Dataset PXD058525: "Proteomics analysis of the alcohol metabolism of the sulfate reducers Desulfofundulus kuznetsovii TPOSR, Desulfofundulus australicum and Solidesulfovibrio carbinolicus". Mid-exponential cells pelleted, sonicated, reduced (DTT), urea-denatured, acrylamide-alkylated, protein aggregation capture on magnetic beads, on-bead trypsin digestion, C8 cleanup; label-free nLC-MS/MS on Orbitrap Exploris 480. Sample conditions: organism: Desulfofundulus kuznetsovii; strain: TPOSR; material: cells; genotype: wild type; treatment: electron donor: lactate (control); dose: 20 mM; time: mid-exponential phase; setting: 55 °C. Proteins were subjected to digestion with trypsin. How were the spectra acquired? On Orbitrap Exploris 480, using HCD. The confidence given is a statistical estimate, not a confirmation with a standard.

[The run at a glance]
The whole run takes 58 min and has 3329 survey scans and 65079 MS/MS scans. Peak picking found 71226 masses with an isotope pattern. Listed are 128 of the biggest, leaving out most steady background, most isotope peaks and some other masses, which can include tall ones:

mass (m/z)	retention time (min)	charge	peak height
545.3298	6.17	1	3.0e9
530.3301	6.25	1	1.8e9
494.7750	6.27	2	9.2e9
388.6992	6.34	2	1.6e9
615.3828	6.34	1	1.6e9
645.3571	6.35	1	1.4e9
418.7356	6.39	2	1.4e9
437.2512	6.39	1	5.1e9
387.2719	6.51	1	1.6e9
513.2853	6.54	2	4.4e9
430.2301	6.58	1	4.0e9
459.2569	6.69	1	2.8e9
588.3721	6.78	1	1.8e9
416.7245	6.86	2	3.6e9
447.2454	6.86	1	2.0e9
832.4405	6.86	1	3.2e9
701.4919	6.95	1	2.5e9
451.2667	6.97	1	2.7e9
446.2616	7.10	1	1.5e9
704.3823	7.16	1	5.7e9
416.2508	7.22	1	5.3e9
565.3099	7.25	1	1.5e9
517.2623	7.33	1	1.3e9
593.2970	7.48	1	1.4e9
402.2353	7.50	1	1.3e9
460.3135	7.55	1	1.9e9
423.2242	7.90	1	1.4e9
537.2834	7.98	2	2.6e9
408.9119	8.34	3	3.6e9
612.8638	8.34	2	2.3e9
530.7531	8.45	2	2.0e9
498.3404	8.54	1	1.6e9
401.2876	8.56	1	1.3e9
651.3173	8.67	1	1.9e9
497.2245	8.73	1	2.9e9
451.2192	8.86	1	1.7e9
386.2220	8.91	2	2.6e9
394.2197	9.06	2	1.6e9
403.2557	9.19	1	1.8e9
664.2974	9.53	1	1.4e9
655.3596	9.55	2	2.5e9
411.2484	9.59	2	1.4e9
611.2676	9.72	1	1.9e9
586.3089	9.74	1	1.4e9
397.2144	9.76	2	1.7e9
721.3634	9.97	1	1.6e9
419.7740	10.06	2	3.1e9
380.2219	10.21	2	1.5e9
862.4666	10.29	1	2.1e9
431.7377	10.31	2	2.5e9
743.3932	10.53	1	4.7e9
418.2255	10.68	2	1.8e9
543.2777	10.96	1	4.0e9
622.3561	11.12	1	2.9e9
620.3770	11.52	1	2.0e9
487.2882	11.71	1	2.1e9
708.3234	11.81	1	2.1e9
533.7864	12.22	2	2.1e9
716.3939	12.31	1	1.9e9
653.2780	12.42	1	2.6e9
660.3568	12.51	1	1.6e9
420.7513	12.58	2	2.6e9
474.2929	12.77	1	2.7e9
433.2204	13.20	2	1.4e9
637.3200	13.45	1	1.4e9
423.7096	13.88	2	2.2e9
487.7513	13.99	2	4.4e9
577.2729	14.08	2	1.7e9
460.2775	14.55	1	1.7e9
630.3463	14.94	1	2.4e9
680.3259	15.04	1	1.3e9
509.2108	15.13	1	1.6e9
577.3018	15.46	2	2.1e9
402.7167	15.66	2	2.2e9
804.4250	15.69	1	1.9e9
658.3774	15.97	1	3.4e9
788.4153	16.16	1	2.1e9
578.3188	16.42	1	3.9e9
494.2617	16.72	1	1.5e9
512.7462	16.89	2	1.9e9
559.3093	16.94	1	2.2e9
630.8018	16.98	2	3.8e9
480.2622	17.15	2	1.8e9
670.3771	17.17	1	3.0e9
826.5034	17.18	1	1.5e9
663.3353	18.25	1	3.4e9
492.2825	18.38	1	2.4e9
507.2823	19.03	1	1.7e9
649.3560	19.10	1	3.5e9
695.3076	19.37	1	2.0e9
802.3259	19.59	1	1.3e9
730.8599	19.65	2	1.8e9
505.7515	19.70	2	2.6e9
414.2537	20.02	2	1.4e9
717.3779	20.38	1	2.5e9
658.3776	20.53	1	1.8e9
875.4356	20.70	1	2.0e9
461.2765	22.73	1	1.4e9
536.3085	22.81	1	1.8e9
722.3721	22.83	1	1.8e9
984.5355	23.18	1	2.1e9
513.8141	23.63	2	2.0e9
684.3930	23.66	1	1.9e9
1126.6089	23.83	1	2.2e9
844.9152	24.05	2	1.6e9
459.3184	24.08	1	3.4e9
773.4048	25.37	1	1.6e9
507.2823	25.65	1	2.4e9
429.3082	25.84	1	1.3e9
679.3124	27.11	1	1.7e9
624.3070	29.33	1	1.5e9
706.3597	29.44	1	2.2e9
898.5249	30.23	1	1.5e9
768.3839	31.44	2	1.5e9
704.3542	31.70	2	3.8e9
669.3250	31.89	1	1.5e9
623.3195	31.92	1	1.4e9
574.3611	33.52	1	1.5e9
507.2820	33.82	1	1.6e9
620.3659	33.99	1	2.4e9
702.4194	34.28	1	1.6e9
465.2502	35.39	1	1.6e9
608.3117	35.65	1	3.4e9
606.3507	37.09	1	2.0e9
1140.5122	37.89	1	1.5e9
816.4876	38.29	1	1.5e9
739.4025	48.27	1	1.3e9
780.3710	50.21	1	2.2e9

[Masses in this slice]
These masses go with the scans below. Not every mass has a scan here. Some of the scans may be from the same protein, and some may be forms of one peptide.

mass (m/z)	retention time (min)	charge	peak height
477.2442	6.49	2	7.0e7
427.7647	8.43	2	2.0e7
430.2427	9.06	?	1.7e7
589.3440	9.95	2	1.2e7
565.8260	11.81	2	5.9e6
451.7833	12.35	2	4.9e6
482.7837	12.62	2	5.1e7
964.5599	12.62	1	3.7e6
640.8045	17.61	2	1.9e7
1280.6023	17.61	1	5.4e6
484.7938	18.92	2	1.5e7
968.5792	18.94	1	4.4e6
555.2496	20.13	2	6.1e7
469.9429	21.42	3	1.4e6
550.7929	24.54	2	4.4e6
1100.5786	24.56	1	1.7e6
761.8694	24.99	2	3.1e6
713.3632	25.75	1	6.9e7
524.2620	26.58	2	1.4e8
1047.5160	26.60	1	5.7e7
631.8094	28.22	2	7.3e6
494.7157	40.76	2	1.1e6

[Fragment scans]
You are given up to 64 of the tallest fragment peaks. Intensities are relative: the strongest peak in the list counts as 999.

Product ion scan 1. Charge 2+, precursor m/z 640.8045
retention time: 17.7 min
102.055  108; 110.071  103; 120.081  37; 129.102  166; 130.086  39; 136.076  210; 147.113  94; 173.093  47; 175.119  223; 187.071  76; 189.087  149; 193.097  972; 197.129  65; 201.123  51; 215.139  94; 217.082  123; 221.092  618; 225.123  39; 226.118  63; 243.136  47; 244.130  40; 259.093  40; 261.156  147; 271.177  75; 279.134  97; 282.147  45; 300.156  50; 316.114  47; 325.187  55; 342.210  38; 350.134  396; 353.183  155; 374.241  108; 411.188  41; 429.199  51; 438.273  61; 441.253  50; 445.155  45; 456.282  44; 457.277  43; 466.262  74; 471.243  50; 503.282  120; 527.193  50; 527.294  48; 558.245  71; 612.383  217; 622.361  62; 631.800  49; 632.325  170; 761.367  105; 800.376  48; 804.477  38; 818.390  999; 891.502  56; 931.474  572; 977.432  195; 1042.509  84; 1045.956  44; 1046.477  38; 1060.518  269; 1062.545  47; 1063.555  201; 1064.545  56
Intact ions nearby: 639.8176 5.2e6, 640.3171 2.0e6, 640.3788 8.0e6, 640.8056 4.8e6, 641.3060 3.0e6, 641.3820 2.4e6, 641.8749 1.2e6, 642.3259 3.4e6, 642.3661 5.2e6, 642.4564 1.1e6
Peptide matches:
1. GYELGEEELNK (very strong, 99%)
Identified fragments: 147.113 = y1, 261.156 = y2, 374.241 = y3, 503.282 = y4, 632.325 = y5, 761.367 = y6, 818.390 = y7, 931.474 = y8, 1060.518 = y9, 221.092 = b2, 350.134 = b3, 129.102 = y1-H2O, 130.086 = y1-NH3, 244.130 = y2-NH3, 800.376 = y7-H2O, 1042.509 = y9-H2O, 193.097 = a2, 631.800 = parent-H2O++, 187.071 = internal GE, 215.139 = internal EL-CO, 225.123 = internal EL-H2O, 243.136 = internal EL, 259.093 = internal EE, 282.147 = internal ELG-H2O, 300.156 = internal ELG, 316.114 = internal GEE, 429.199 = internal ELGE, 445.155 = internal GEEE, 102.055 = imm E, 136.076 = imm Y

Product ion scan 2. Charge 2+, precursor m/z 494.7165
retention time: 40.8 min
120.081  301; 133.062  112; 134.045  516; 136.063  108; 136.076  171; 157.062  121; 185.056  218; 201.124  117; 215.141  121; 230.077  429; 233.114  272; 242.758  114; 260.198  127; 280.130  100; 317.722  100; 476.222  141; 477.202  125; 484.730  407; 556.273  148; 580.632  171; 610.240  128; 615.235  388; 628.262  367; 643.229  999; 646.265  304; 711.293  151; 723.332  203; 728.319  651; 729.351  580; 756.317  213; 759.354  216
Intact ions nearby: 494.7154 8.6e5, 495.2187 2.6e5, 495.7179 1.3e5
Peptide matches: none found

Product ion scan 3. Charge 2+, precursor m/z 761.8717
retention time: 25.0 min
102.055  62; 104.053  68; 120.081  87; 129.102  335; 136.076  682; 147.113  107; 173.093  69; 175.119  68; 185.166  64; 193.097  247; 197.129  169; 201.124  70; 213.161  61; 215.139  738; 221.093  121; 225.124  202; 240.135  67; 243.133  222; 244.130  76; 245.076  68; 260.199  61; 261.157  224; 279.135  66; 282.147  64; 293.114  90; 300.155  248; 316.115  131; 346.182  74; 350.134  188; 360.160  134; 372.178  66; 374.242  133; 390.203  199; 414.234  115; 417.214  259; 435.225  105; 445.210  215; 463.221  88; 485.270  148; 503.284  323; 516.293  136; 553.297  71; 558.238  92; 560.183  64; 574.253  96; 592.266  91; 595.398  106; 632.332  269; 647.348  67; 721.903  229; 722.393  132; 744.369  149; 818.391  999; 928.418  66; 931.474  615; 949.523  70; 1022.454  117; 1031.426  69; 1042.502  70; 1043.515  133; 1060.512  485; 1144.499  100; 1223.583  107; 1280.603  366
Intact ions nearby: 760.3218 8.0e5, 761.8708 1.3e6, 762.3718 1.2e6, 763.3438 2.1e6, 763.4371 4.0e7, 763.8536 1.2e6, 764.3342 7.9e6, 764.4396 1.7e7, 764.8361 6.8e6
Relative to scan 1, this peptide measures about 242.13 Da heavier. Shared peaks include that scan's y1, y2, y3, y4, y5, y7, y8 and y9. Shifted by that mass: scan 1's b2 to 463.221 (b4 here), b3 to 592.266 (b5 here).
Peptide matches:
1. ELGYELGEEELNK (very strong, 99%)
Identified fragments: 147.113 = y1, 261.157 = y2, 374.242 = y3, 503.284 = y4, 632.332 = y5, 818.391 = y7, 931.474 = y8, 1060.512 = y9, 1223.583 = y10, 1280.603 = y11, 243.133 = b2, 300.155 = b3, 463.221 = b4, 592.266 = b5, 129.102 = y1-H2O, 244.130 = y2-NH3, 485.270 = y4-H2O, 1042.502 = y9-H2O, 225.124 = b2-H2O, 282.147 = b3-H2O, 445.210 = b4-H2O, 574.253 = b5-H2O, 102.055 = a1, 215.139 = a2, 435.225 = a4, 193.097 = internal GY-CO, 221.093 = internal GY, 293.114 = internal YE, 316.115 = internal GEE, 350.134 = internal GYE, 372.178 = internal EEL, 136.076 = imm Y

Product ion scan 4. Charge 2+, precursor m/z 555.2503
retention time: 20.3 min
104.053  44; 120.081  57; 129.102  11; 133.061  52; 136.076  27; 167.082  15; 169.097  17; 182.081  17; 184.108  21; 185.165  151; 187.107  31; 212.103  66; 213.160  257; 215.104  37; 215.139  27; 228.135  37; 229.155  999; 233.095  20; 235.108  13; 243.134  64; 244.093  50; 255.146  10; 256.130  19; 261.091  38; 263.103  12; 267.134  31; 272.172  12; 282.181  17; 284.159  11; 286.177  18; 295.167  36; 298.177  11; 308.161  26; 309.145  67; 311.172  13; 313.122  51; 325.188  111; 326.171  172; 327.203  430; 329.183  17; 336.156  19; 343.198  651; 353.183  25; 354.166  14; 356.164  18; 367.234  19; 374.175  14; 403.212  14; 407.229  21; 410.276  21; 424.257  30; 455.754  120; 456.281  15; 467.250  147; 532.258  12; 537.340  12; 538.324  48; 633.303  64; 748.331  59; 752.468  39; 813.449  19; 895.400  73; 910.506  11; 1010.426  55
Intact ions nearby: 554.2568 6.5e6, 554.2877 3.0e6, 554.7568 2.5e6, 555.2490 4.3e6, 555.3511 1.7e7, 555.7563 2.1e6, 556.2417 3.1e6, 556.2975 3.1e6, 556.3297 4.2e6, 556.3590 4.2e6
Peptide matches:
1. VDFDTEMPR (strong, 90%)
Identified fragments: 272.172 = y2, 403.212 = y3, 532.258 = y4, 633.303 = y5, 748.331 = y6, 895.400 = y7, 1010.426 = y8, 215.104 = b2, 255.146 = y2-NH3, 187.107 = a2, 104.053 = imm M, 120.081 = imm F

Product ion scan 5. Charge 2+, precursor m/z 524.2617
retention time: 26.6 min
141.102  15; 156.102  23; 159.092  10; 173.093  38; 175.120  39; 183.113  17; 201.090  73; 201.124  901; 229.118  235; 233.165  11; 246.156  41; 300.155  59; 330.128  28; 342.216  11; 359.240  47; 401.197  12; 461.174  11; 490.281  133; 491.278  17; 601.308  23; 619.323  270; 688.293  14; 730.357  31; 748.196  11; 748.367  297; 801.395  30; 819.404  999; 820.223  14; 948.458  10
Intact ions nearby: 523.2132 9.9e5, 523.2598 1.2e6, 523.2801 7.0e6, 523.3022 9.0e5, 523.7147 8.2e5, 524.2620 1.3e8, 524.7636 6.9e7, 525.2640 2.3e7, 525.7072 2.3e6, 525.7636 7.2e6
Peptide matches:
1. DIAEEMLAR (very strong, 99%)
Identified fragments: 175.120 = y1, 246.156 = y2, 359.240 = y3, 490.281 = y4, 619.323 = y5, 748.367 = y6, 819.404 = y7, 229.118 = b2, 300.155 = b3, 342.216 = y3-NH3, 601.308 = y5-H2O, 730.357 = y6-H2O, 801.395 = y7-H2O, 401.197 = y7-H2O++, 201.124 = a2, 330.128 = internal AEE, 461.174 = internal AEEM

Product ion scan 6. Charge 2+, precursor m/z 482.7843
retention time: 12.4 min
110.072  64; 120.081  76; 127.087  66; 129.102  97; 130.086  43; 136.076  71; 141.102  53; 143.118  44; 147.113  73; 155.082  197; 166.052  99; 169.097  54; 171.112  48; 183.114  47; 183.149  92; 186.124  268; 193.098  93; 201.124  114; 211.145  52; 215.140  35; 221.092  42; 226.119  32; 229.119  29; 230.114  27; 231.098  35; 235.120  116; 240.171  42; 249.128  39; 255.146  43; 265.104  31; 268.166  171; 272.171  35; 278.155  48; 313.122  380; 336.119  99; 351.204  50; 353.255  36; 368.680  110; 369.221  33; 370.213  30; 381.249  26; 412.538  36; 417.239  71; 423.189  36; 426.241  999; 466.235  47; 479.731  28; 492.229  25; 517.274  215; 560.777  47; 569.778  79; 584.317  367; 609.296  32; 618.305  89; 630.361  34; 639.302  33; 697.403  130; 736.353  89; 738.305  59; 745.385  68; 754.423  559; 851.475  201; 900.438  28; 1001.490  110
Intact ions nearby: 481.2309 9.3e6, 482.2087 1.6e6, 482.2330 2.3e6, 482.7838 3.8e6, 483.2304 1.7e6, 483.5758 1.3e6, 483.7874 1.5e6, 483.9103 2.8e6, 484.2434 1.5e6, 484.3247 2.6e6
Peptide matches:
1. IPGITPNPR (very strong, 98%)
Identified fragments: 272.171 = y2, 584.317 = y5, 697.403 = y6, 754.423 = y7, 851.475 = y8, 426.241 = y8++, 211.145 = b2, 268.166 = b3, 381.249 = b4, 255.146 = y2-NH3, 417.239 = y8-H2O++, 183.149 = a2, 240.171 = a3, 353.255 = a4, 127.087 = internal PG-CO, 143.118 = internal GI-CO, 155.082 = internal PG, 171.112 = internal GI, 215.140 = internal IT

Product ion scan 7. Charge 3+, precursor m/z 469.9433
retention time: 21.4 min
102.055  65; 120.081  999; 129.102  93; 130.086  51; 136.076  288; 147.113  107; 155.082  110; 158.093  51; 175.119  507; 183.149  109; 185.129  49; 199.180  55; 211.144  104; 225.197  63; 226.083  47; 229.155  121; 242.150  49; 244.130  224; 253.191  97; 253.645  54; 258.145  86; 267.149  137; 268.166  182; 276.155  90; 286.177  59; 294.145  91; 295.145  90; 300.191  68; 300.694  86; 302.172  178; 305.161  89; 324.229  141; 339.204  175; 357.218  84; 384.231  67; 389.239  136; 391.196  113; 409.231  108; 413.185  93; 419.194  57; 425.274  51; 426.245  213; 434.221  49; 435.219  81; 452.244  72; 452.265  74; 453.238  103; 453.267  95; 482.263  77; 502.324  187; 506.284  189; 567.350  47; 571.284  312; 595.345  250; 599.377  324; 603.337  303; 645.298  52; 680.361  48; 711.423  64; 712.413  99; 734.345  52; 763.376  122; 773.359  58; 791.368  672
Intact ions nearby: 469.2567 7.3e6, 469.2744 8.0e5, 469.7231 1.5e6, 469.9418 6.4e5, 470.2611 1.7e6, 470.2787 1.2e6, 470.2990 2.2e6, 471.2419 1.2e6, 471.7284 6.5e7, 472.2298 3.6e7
Peptide matches:
1. APEALLPLPPPHR (very strong, 99%)
Identified fragments: 175.119 = y1, 409.231 = y3, 506.284 = y4, 253.645 = y4++, 603.337 = y5, 302.172 = y5++, 482.263 = b5, 595.345 = b6, 158.093 = y1-NH3, 567.350 = a6, 102.055 = imm E

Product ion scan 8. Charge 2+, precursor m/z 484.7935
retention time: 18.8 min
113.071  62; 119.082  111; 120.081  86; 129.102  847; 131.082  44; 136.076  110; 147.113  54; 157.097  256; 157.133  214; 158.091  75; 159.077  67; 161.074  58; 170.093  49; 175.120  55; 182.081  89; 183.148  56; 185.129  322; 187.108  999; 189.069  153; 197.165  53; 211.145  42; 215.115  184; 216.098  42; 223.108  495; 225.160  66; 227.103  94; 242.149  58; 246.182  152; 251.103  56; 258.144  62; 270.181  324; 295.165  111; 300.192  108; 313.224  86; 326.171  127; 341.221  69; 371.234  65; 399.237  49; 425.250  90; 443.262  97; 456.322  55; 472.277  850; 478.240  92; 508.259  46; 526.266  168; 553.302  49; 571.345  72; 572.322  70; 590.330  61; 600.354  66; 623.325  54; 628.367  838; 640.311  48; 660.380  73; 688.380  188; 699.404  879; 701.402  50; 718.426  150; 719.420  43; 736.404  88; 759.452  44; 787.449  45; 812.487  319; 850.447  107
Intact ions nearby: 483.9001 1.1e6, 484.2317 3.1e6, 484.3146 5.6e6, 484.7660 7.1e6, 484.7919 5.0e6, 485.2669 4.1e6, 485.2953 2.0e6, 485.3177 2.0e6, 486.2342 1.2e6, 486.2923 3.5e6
Peptide matches:
1. GVLAGVPEVK (very strong, 99%)
Identified fragments: 147.113 = y1, 246.182 = y2, 472.277 = y4, 571.345 = y5, 628.367 = y6, 699.404 = y7, 812.487 = y8, 157.097 = b2, 270.181 = b3, 341.221 = b4, 129.102 = a2, 313.224 = a4, 157.133 = internal LA-CO, 185.129 = internal LA, 227.103 = internal PE, 242.149 = internal LAG, 326.171 = internal VPE

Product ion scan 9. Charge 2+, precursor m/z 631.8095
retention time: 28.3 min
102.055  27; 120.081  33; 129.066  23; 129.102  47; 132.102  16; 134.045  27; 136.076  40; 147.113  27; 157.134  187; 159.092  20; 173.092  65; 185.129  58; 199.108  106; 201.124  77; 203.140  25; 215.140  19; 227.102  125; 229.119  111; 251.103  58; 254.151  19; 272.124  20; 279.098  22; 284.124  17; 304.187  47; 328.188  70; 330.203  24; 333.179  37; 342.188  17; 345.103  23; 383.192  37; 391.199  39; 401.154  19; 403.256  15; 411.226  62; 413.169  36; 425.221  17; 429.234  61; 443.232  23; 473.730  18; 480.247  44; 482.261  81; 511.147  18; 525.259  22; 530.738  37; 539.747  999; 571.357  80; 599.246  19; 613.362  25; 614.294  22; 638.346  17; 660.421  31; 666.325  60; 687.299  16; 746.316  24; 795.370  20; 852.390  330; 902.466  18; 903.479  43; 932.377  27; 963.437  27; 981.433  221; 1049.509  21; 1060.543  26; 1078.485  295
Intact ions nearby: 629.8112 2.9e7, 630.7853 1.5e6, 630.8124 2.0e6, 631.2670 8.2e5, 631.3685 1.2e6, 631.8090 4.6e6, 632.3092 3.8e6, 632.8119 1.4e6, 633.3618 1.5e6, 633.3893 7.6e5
Peptide matches:
1. ALPEGEWFGEK (very strong, 99%)
Identified fragments: 147.113 = y1, 333.179 = y3, 480.247 = y4, 666.325 = y5, 795.370 = y6, 852.390 = y7, 981.433 = y8, 1078.485 = y9, 539.747 = y9++, 185.129 = b2, 411.226 = b4, 129.102 = y1-H2O, 530.738 = y9-H2O++, 157.134 = a2, 199.108 = internal PE-CO, 227.102 = internal PE, 284.124 = internal PEG, 413.169 = internal PEGE, 599.246 = internal PEGEW, 746.316 = internal PEGEWF, 102.055 = imm E, 120.081 = imm F, 159.092 = imm W

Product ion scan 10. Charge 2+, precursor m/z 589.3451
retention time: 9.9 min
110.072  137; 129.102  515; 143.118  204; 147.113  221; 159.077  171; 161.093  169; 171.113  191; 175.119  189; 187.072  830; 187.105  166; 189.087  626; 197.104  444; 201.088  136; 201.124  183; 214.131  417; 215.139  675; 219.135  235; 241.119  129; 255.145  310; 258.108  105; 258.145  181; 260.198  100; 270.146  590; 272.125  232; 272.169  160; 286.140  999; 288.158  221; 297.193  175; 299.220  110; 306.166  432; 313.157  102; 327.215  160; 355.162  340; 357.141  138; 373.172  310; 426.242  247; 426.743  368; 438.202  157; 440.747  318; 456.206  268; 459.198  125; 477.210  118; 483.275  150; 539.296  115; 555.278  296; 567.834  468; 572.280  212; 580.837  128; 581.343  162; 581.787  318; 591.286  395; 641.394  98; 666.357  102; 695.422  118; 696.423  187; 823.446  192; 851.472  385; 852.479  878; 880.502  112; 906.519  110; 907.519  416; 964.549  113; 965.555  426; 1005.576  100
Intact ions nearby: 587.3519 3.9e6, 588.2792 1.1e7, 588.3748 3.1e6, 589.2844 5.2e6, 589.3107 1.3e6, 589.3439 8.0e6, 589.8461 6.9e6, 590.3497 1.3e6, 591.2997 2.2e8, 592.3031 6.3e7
Relative to scan 6, the neutral mass is about 213.12 Da heavier. The peaks in common include scan 6's y2, y8 and y8++.
Peptide matches:
1. GRIPGITPNPR (very strong, 98%)
Identified fragments: 175.119 = y1, 272.169 = y2, 851.472 = y8, 426.242 = y8++, 214.131 = b2, 327.215 = b3, 695.422 = b7, 906.519 = b9, 255.145 = y2-NH3, 197.104 = b2-NH3, 299.220 = a3, 580.837 = parent-NH3++, 581.343 = parent-NH3++ isotope

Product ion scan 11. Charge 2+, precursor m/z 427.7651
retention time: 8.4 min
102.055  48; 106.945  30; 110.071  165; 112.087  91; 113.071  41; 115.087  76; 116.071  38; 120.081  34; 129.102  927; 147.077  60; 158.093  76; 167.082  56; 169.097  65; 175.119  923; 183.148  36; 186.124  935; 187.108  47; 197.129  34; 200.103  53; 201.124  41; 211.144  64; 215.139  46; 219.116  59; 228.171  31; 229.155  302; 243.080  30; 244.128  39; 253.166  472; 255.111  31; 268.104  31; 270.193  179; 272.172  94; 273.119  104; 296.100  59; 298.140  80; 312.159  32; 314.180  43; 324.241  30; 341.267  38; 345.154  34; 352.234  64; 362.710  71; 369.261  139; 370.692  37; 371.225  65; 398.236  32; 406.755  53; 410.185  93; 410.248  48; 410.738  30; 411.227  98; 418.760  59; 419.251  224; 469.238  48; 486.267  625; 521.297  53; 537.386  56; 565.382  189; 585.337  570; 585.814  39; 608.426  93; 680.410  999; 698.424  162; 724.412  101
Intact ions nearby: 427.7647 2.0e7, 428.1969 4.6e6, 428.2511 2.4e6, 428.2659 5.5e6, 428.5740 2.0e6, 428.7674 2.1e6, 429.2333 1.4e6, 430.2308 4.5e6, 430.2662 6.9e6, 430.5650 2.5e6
Peptide matches:
1. LRVPVDR (moderate, 80%)
Identified fragments: 175.119 = y1, 486.267 = y4, 585.337 = y5, 371.225 = y6++, 270.193 = b2, 369.261 = b3, 565.382 = b5, 680.410 = b6, 158.093 = y1-NH3, 273.119 = y2-NH3, 469.238 = y4-NH3, 724.412 = y6-NH3, 362.710 = y6-NH3++, 253.166 = b2-NH3, 352.234 = b3-NH3, 341.267 = a3, 537.386 = a5, 418.760 = parent-H2O++, 419.251 = parent-NH3++, 197.129 = internal VP, 312.159 = internal PVD, 411.227 = internal VPVD, 112.087 = imm R-NH3

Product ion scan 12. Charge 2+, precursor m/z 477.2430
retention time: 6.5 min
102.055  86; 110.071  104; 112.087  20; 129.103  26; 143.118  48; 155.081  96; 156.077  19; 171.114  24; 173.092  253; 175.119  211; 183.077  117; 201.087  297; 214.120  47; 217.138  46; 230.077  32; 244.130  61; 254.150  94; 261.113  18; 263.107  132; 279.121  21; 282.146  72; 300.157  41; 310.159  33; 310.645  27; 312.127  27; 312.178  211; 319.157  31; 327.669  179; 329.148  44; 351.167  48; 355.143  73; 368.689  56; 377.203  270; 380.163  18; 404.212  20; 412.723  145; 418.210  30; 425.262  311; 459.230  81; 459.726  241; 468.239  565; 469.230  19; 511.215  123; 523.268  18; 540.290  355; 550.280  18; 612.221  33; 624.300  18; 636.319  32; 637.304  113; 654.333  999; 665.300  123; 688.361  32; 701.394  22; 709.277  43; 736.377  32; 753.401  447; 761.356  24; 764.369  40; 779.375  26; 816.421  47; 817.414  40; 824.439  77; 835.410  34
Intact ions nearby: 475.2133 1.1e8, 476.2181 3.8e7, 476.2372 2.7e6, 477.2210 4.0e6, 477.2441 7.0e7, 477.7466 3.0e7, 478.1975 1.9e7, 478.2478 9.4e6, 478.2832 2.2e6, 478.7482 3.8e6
Peptide matches:
1. EAVNDLHR (very strong, 99%)
Identified fragments: 175.119 = y1, 312.178 = y2, 425.262 = y3, 540.290 = y4, 654.333 = y5, 327.669 = y5++, 753.401 = y6, 377.203 = y6++, 824.439 = y7, 412.723 = y7++, 201.087 = b2, 300.157 = b3, 779.375 = b7, 523.268 = y4-NH3, 636.319 = y5-H2O, 637.304 = y5-NH3, 319.157 = y5-NH3++, 736.377 = y6-NH3, 368.689 = y6-NH3++, 404.212 = y7-NH3++, 183.077 = b2-H2O, 282.146 = b3-H2O, 511.215 = b5-H2O, 624.300 = b6-H2O, 761.356 = b7-H2O, 102.055 = a1, 173.092 = a2, 468.239 = parent-H2O++, 143.118 = internal AV-CO, 171.114 = internal AV, 214.120 = internal VN, 230.077 = internal ND, 329.148 = internal VND, 110.071 = imm H, 112.087 = imm R-NH3

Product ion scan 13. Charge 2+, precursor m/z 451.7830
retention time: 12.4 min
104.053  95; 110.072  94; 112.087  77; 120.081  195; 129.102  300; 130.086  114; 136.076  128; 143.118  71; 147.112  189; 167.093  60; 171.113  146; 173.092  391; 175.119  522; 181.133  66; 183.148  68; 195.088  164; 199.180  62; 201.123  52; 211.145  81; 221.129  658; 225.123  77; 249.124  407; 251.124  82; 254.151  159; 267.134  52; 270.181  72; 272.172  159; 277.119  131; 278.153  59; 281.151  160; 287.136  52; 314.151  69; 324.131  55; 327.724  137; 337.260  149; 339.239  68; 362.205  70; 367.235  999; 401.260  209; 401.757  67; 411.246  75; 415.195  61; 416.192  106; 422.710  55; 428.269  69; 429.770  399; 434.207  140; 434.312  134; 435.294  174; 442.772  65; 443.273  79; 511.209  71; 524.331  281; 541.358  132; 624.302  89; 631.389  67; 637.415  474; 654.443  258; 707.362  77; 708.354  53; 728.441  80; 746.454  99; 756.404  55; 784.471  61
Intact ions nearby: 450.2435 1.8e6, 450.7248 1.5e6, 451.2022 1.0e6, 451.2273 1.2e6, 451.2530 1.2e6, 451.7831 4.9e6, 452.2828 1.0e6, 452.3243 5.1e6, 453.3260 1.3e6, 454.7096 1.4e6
Peptide matches:
1. TFLIRPR (very strong, 98%)
Identified fragments: 175.119 = y1, 272.172 = y2, 428.269 = y3, 541.358 = y4, 654.443 = y5, 327.724 = y5++, 401.260 = y6++, 249.124 = b2, 362.205 = b3, 631.389 = b5, 728.441 = b6, 411.246 = y3-NH3, 524.331 = y4-NH3, 637.415 = y5-NH3, 784.471 = y6-NH3, 221.129 = a2, 442.772 = parent-H2O++, 443.273 = parent-NH3++, 112.087 = imm R-NH3, 120.081 = imm F

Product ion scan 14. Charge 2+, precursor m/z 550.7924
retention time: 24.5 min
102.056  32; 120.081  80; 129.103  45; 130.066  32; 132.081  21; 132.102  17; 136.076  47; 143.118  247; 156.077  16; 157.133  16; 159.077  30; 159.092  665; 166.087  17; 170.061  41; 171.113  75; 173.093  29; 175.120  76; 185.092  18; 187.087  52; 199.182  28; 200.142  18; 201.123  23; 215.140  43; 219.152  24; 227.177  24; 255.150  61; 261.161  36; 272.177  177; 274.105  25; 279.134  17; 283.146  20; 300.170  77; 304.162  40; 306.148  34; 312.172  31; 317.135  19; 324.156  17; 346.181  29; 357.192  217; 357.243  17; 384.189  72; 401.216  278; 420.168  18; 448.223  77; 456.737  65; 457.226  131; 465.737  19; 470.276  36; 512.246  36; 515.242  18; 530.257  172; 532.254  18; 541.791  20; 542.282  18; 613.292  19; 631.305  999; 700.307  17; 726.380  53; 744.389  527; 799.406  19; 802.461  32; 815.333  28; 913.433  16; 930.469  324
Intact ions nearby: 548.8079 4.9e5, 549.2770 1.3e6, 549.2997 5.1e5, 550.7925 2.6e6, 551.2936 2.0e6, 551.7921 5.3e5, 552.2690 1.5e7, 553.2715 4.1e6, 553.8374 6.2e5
Peptide matches:
1. GIWLTEPER (very strong, 98%)
Identified fragments: 175.120 = y1, 304.162 = y2, 401.216 = y3, 530.257 = y4, 631.305 = y5, 744.389 = y6, 930.469 = y7, 465.737 = y7++, 171.113 = b2, 357.192 = b3, 470.276 = b4, 384.189 = y3-NH3, 512.246 = y4-H2O, 613.292 = y5-H2O, 726.380 = y6-H2O, 456.737 = y7-H2O++, 457.226 = y7-NH3++, 143.118 = a2, 541.791 = parent-H2O++, 542.282 = parent-NH3++, 215.140 = internal LT, 272.177 = internal IW-CO, 300.170 = internal IW, 102.056 = imm E, 159.092 = imm W

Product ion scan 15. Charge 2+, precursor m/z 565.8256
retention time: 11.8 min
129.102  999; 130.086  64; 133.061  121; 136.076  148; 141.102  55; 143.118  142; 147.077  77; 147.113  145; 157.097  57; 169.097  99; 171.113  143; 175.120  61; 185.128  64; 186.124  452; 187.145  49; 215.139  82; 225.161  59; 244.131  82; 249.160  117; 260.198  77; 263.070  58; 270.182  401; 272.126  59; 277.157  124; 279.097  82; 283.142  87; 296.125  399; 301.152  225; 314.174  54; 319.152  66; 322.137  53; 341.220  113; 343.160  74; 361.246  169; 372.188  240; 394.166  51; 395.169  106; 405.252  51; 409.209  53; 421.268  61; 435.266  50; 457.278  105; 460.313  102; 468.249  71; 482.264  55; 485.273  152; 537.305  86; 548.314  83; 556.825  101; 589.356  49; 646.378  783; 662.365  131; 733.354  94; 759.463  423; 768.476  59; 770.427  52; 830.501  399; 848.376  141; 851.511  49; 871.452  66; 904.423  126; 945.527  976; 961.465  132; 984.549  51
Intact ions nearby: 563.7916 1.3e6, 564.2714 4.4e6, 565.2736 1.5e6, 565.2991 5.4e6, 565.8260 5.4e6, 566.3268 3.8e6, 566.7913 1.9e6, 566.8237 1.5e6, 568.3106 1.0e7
Peptide matches:
1. GKDAIGEVTLK (very strong, 99%)
Identified fragments: 147.113 = y1, 260.198 = y2, 361.246 = y3, 460.313 = y4, 589.356 = y5, 646.378 = y6, 759.463 = y7, 830.501 = y8, 945.527 = y9, 186.124 = b2, 301.152 = b3, 372.188 = b4, 485.273 = b5, 871.452 = b9, 129.102 = y1-H2O, 130.086 = y1-NH3, 169.097 = b2-NH3, 283.142 = b3-H2O, 468.249 = b5-NH3, 457.278 = a5, 556.825 = parent-H2O++, 143.118 = internal IG-CO, 171.113 = internal IG, 185.128 = internal AI, 187.145 = internal TL-CO, 215.139 = internal TL, 244.131 = internal KD

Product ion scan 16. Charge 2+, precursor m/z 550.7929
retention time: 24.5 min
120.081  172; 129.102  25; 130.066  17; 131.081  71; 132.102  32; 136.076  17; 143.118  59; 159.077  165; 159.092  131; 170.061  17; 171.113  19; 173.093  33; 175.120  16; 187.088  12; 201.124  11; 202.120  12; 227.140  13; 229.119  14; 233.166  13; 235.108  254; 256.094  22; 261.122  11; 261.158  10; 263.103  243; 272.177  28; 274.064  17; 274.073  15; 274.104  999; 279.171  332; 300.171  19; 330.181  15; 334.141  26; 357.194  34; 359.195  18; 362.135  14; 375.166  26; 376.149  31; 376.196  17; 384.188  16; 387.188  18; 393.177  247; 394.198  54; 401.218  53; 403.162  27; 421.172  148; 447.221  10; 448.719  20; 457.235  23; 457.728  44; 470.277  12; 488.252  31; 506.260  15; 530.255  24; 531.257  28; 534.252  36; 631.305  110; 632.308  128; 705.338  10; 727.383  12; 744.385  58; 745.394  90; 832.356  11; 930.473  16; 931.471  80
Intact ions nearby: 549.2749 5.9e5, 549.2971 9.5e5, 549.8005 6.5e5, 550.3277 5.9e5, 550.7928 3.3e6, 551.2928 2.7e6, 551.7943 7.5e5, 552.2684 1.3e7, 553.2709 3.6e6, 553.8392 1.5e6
Same precursor as scan 14 and at about the same time. Shared peaks include scan 14's b3, b4, y1, y3, y4, y5, y6 and y7.
Peptide matches:
1. GIWLTEPER (strong, 90%)
Identified fragments: 175.120 = y1, 401.218 = y3, 530.255 = y4, 631.305 = y5, 744.385 = y6, 930.473 = y7, 171.113 = b2, 357.194 = b3, 470.277 = b4, 384.188 = y3-NH3, 143.118 = a2, 159.092 = imm W

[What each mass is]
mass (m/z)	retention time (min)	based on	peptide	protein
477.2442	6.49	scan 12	EAVNDLHR	Methyltransferase domain-containing protein (A0A1M6JSD8)
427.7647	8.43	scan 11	LRVPVDR (uncertain)	endopeptidase La (A0A1M6L4L8), if the peptide is right
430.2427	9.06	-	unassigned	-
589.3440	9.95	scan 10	GRIPGITPNPR	Nicotinate phosphoribosyltransferase (A0A1M6KG07)
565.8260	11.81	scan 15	GKDAIGEVTLK	leuA
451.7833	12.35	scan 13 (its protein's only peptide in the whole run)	TFLIRPR	mreB (rests on one peptide)
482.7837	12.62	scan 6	IPGITPNPR	Nicotinate phosphoribosyltransferase (A0A1M6KG07)
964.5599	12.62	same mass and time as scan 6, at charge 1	IPGITPNPR	Nicotinate phosphoribosyltransferase (A0A1M6KG07)
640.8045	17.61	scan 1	GYELGEEELNK	leuA
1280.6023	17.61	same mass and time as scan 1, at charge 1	GYELGEEELNK	leuA
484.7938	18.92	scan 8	GVLAGVPEVK	Nicotinate phosphoribosyltransferase (A0A1M6KG07)
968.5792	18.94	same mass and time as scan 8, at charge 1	GVLAGVPEVK	Nicotinate phosphoribosyltransferase (A0A1M6KG07)
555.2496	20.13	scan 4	VDFDTEMPR	endopeptidase La (A0A1M6L4L8)
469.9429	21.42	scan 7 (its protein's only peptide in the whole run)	APEALLPLPPPHR	Cobalt-precorrin 7 C15-methyltransferase (A0A1M6DKZ7) (rests on one peptide)
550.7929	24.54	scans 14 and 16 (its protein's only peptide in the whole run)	GIWLTEPER	Uncharacterized protein (A0A1M6MHG0) (rests on one peptide)
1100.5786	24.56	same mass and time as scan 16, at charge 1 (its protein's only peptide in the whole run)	GIWLTEPER	Uncharacterized protein (A0A1M6MHG0) (rests on one peptide)
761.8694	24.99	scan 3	ELGYELGEEELNK	leuA
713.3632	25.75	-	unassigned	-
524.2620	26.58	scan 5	DIAEEMLAR	Methyltransferase domain-containing protein (A0A1M6JSD8)
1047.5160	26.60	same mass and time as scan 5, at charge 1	DIAEEMLAR	Methyltransferase domain-containing protein (A0A1M6JSD8)
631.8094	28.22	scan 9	ALPEGEWFGEK	Nicotinate phosphoribosyltransferase (A0A1M6KG07)
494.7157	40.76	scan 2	unassigned	-

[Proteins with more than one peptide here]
- Scans 1, 3 and 15: 3 peptides of 2-isopropylmalate synthase (leuA, A0A1M6E579, Desulfofundulus thermosubterraneus). These scans cover residues 343-355 and 456-466 of its 514 residues.
- Scans 5 and 12: 2 peptides of Methyltransferase domain-containing protein (SAMN02745219_02687, A0A1M6JSD8, Desulfofundulus thermosubterraneus). These scans cover residues 71-79 and 146-153 of its 202 residues.
- Scans 6, 8, 9 and 10: 4 peptides of Nicotinate phosphoribosyltransferase (SAMN02745219_02873, A0A1M6KG07, Desulfofundulus thermosubterraneus). These scans cover residues 69-78, 90-100 and 332-342 of its 347 residues.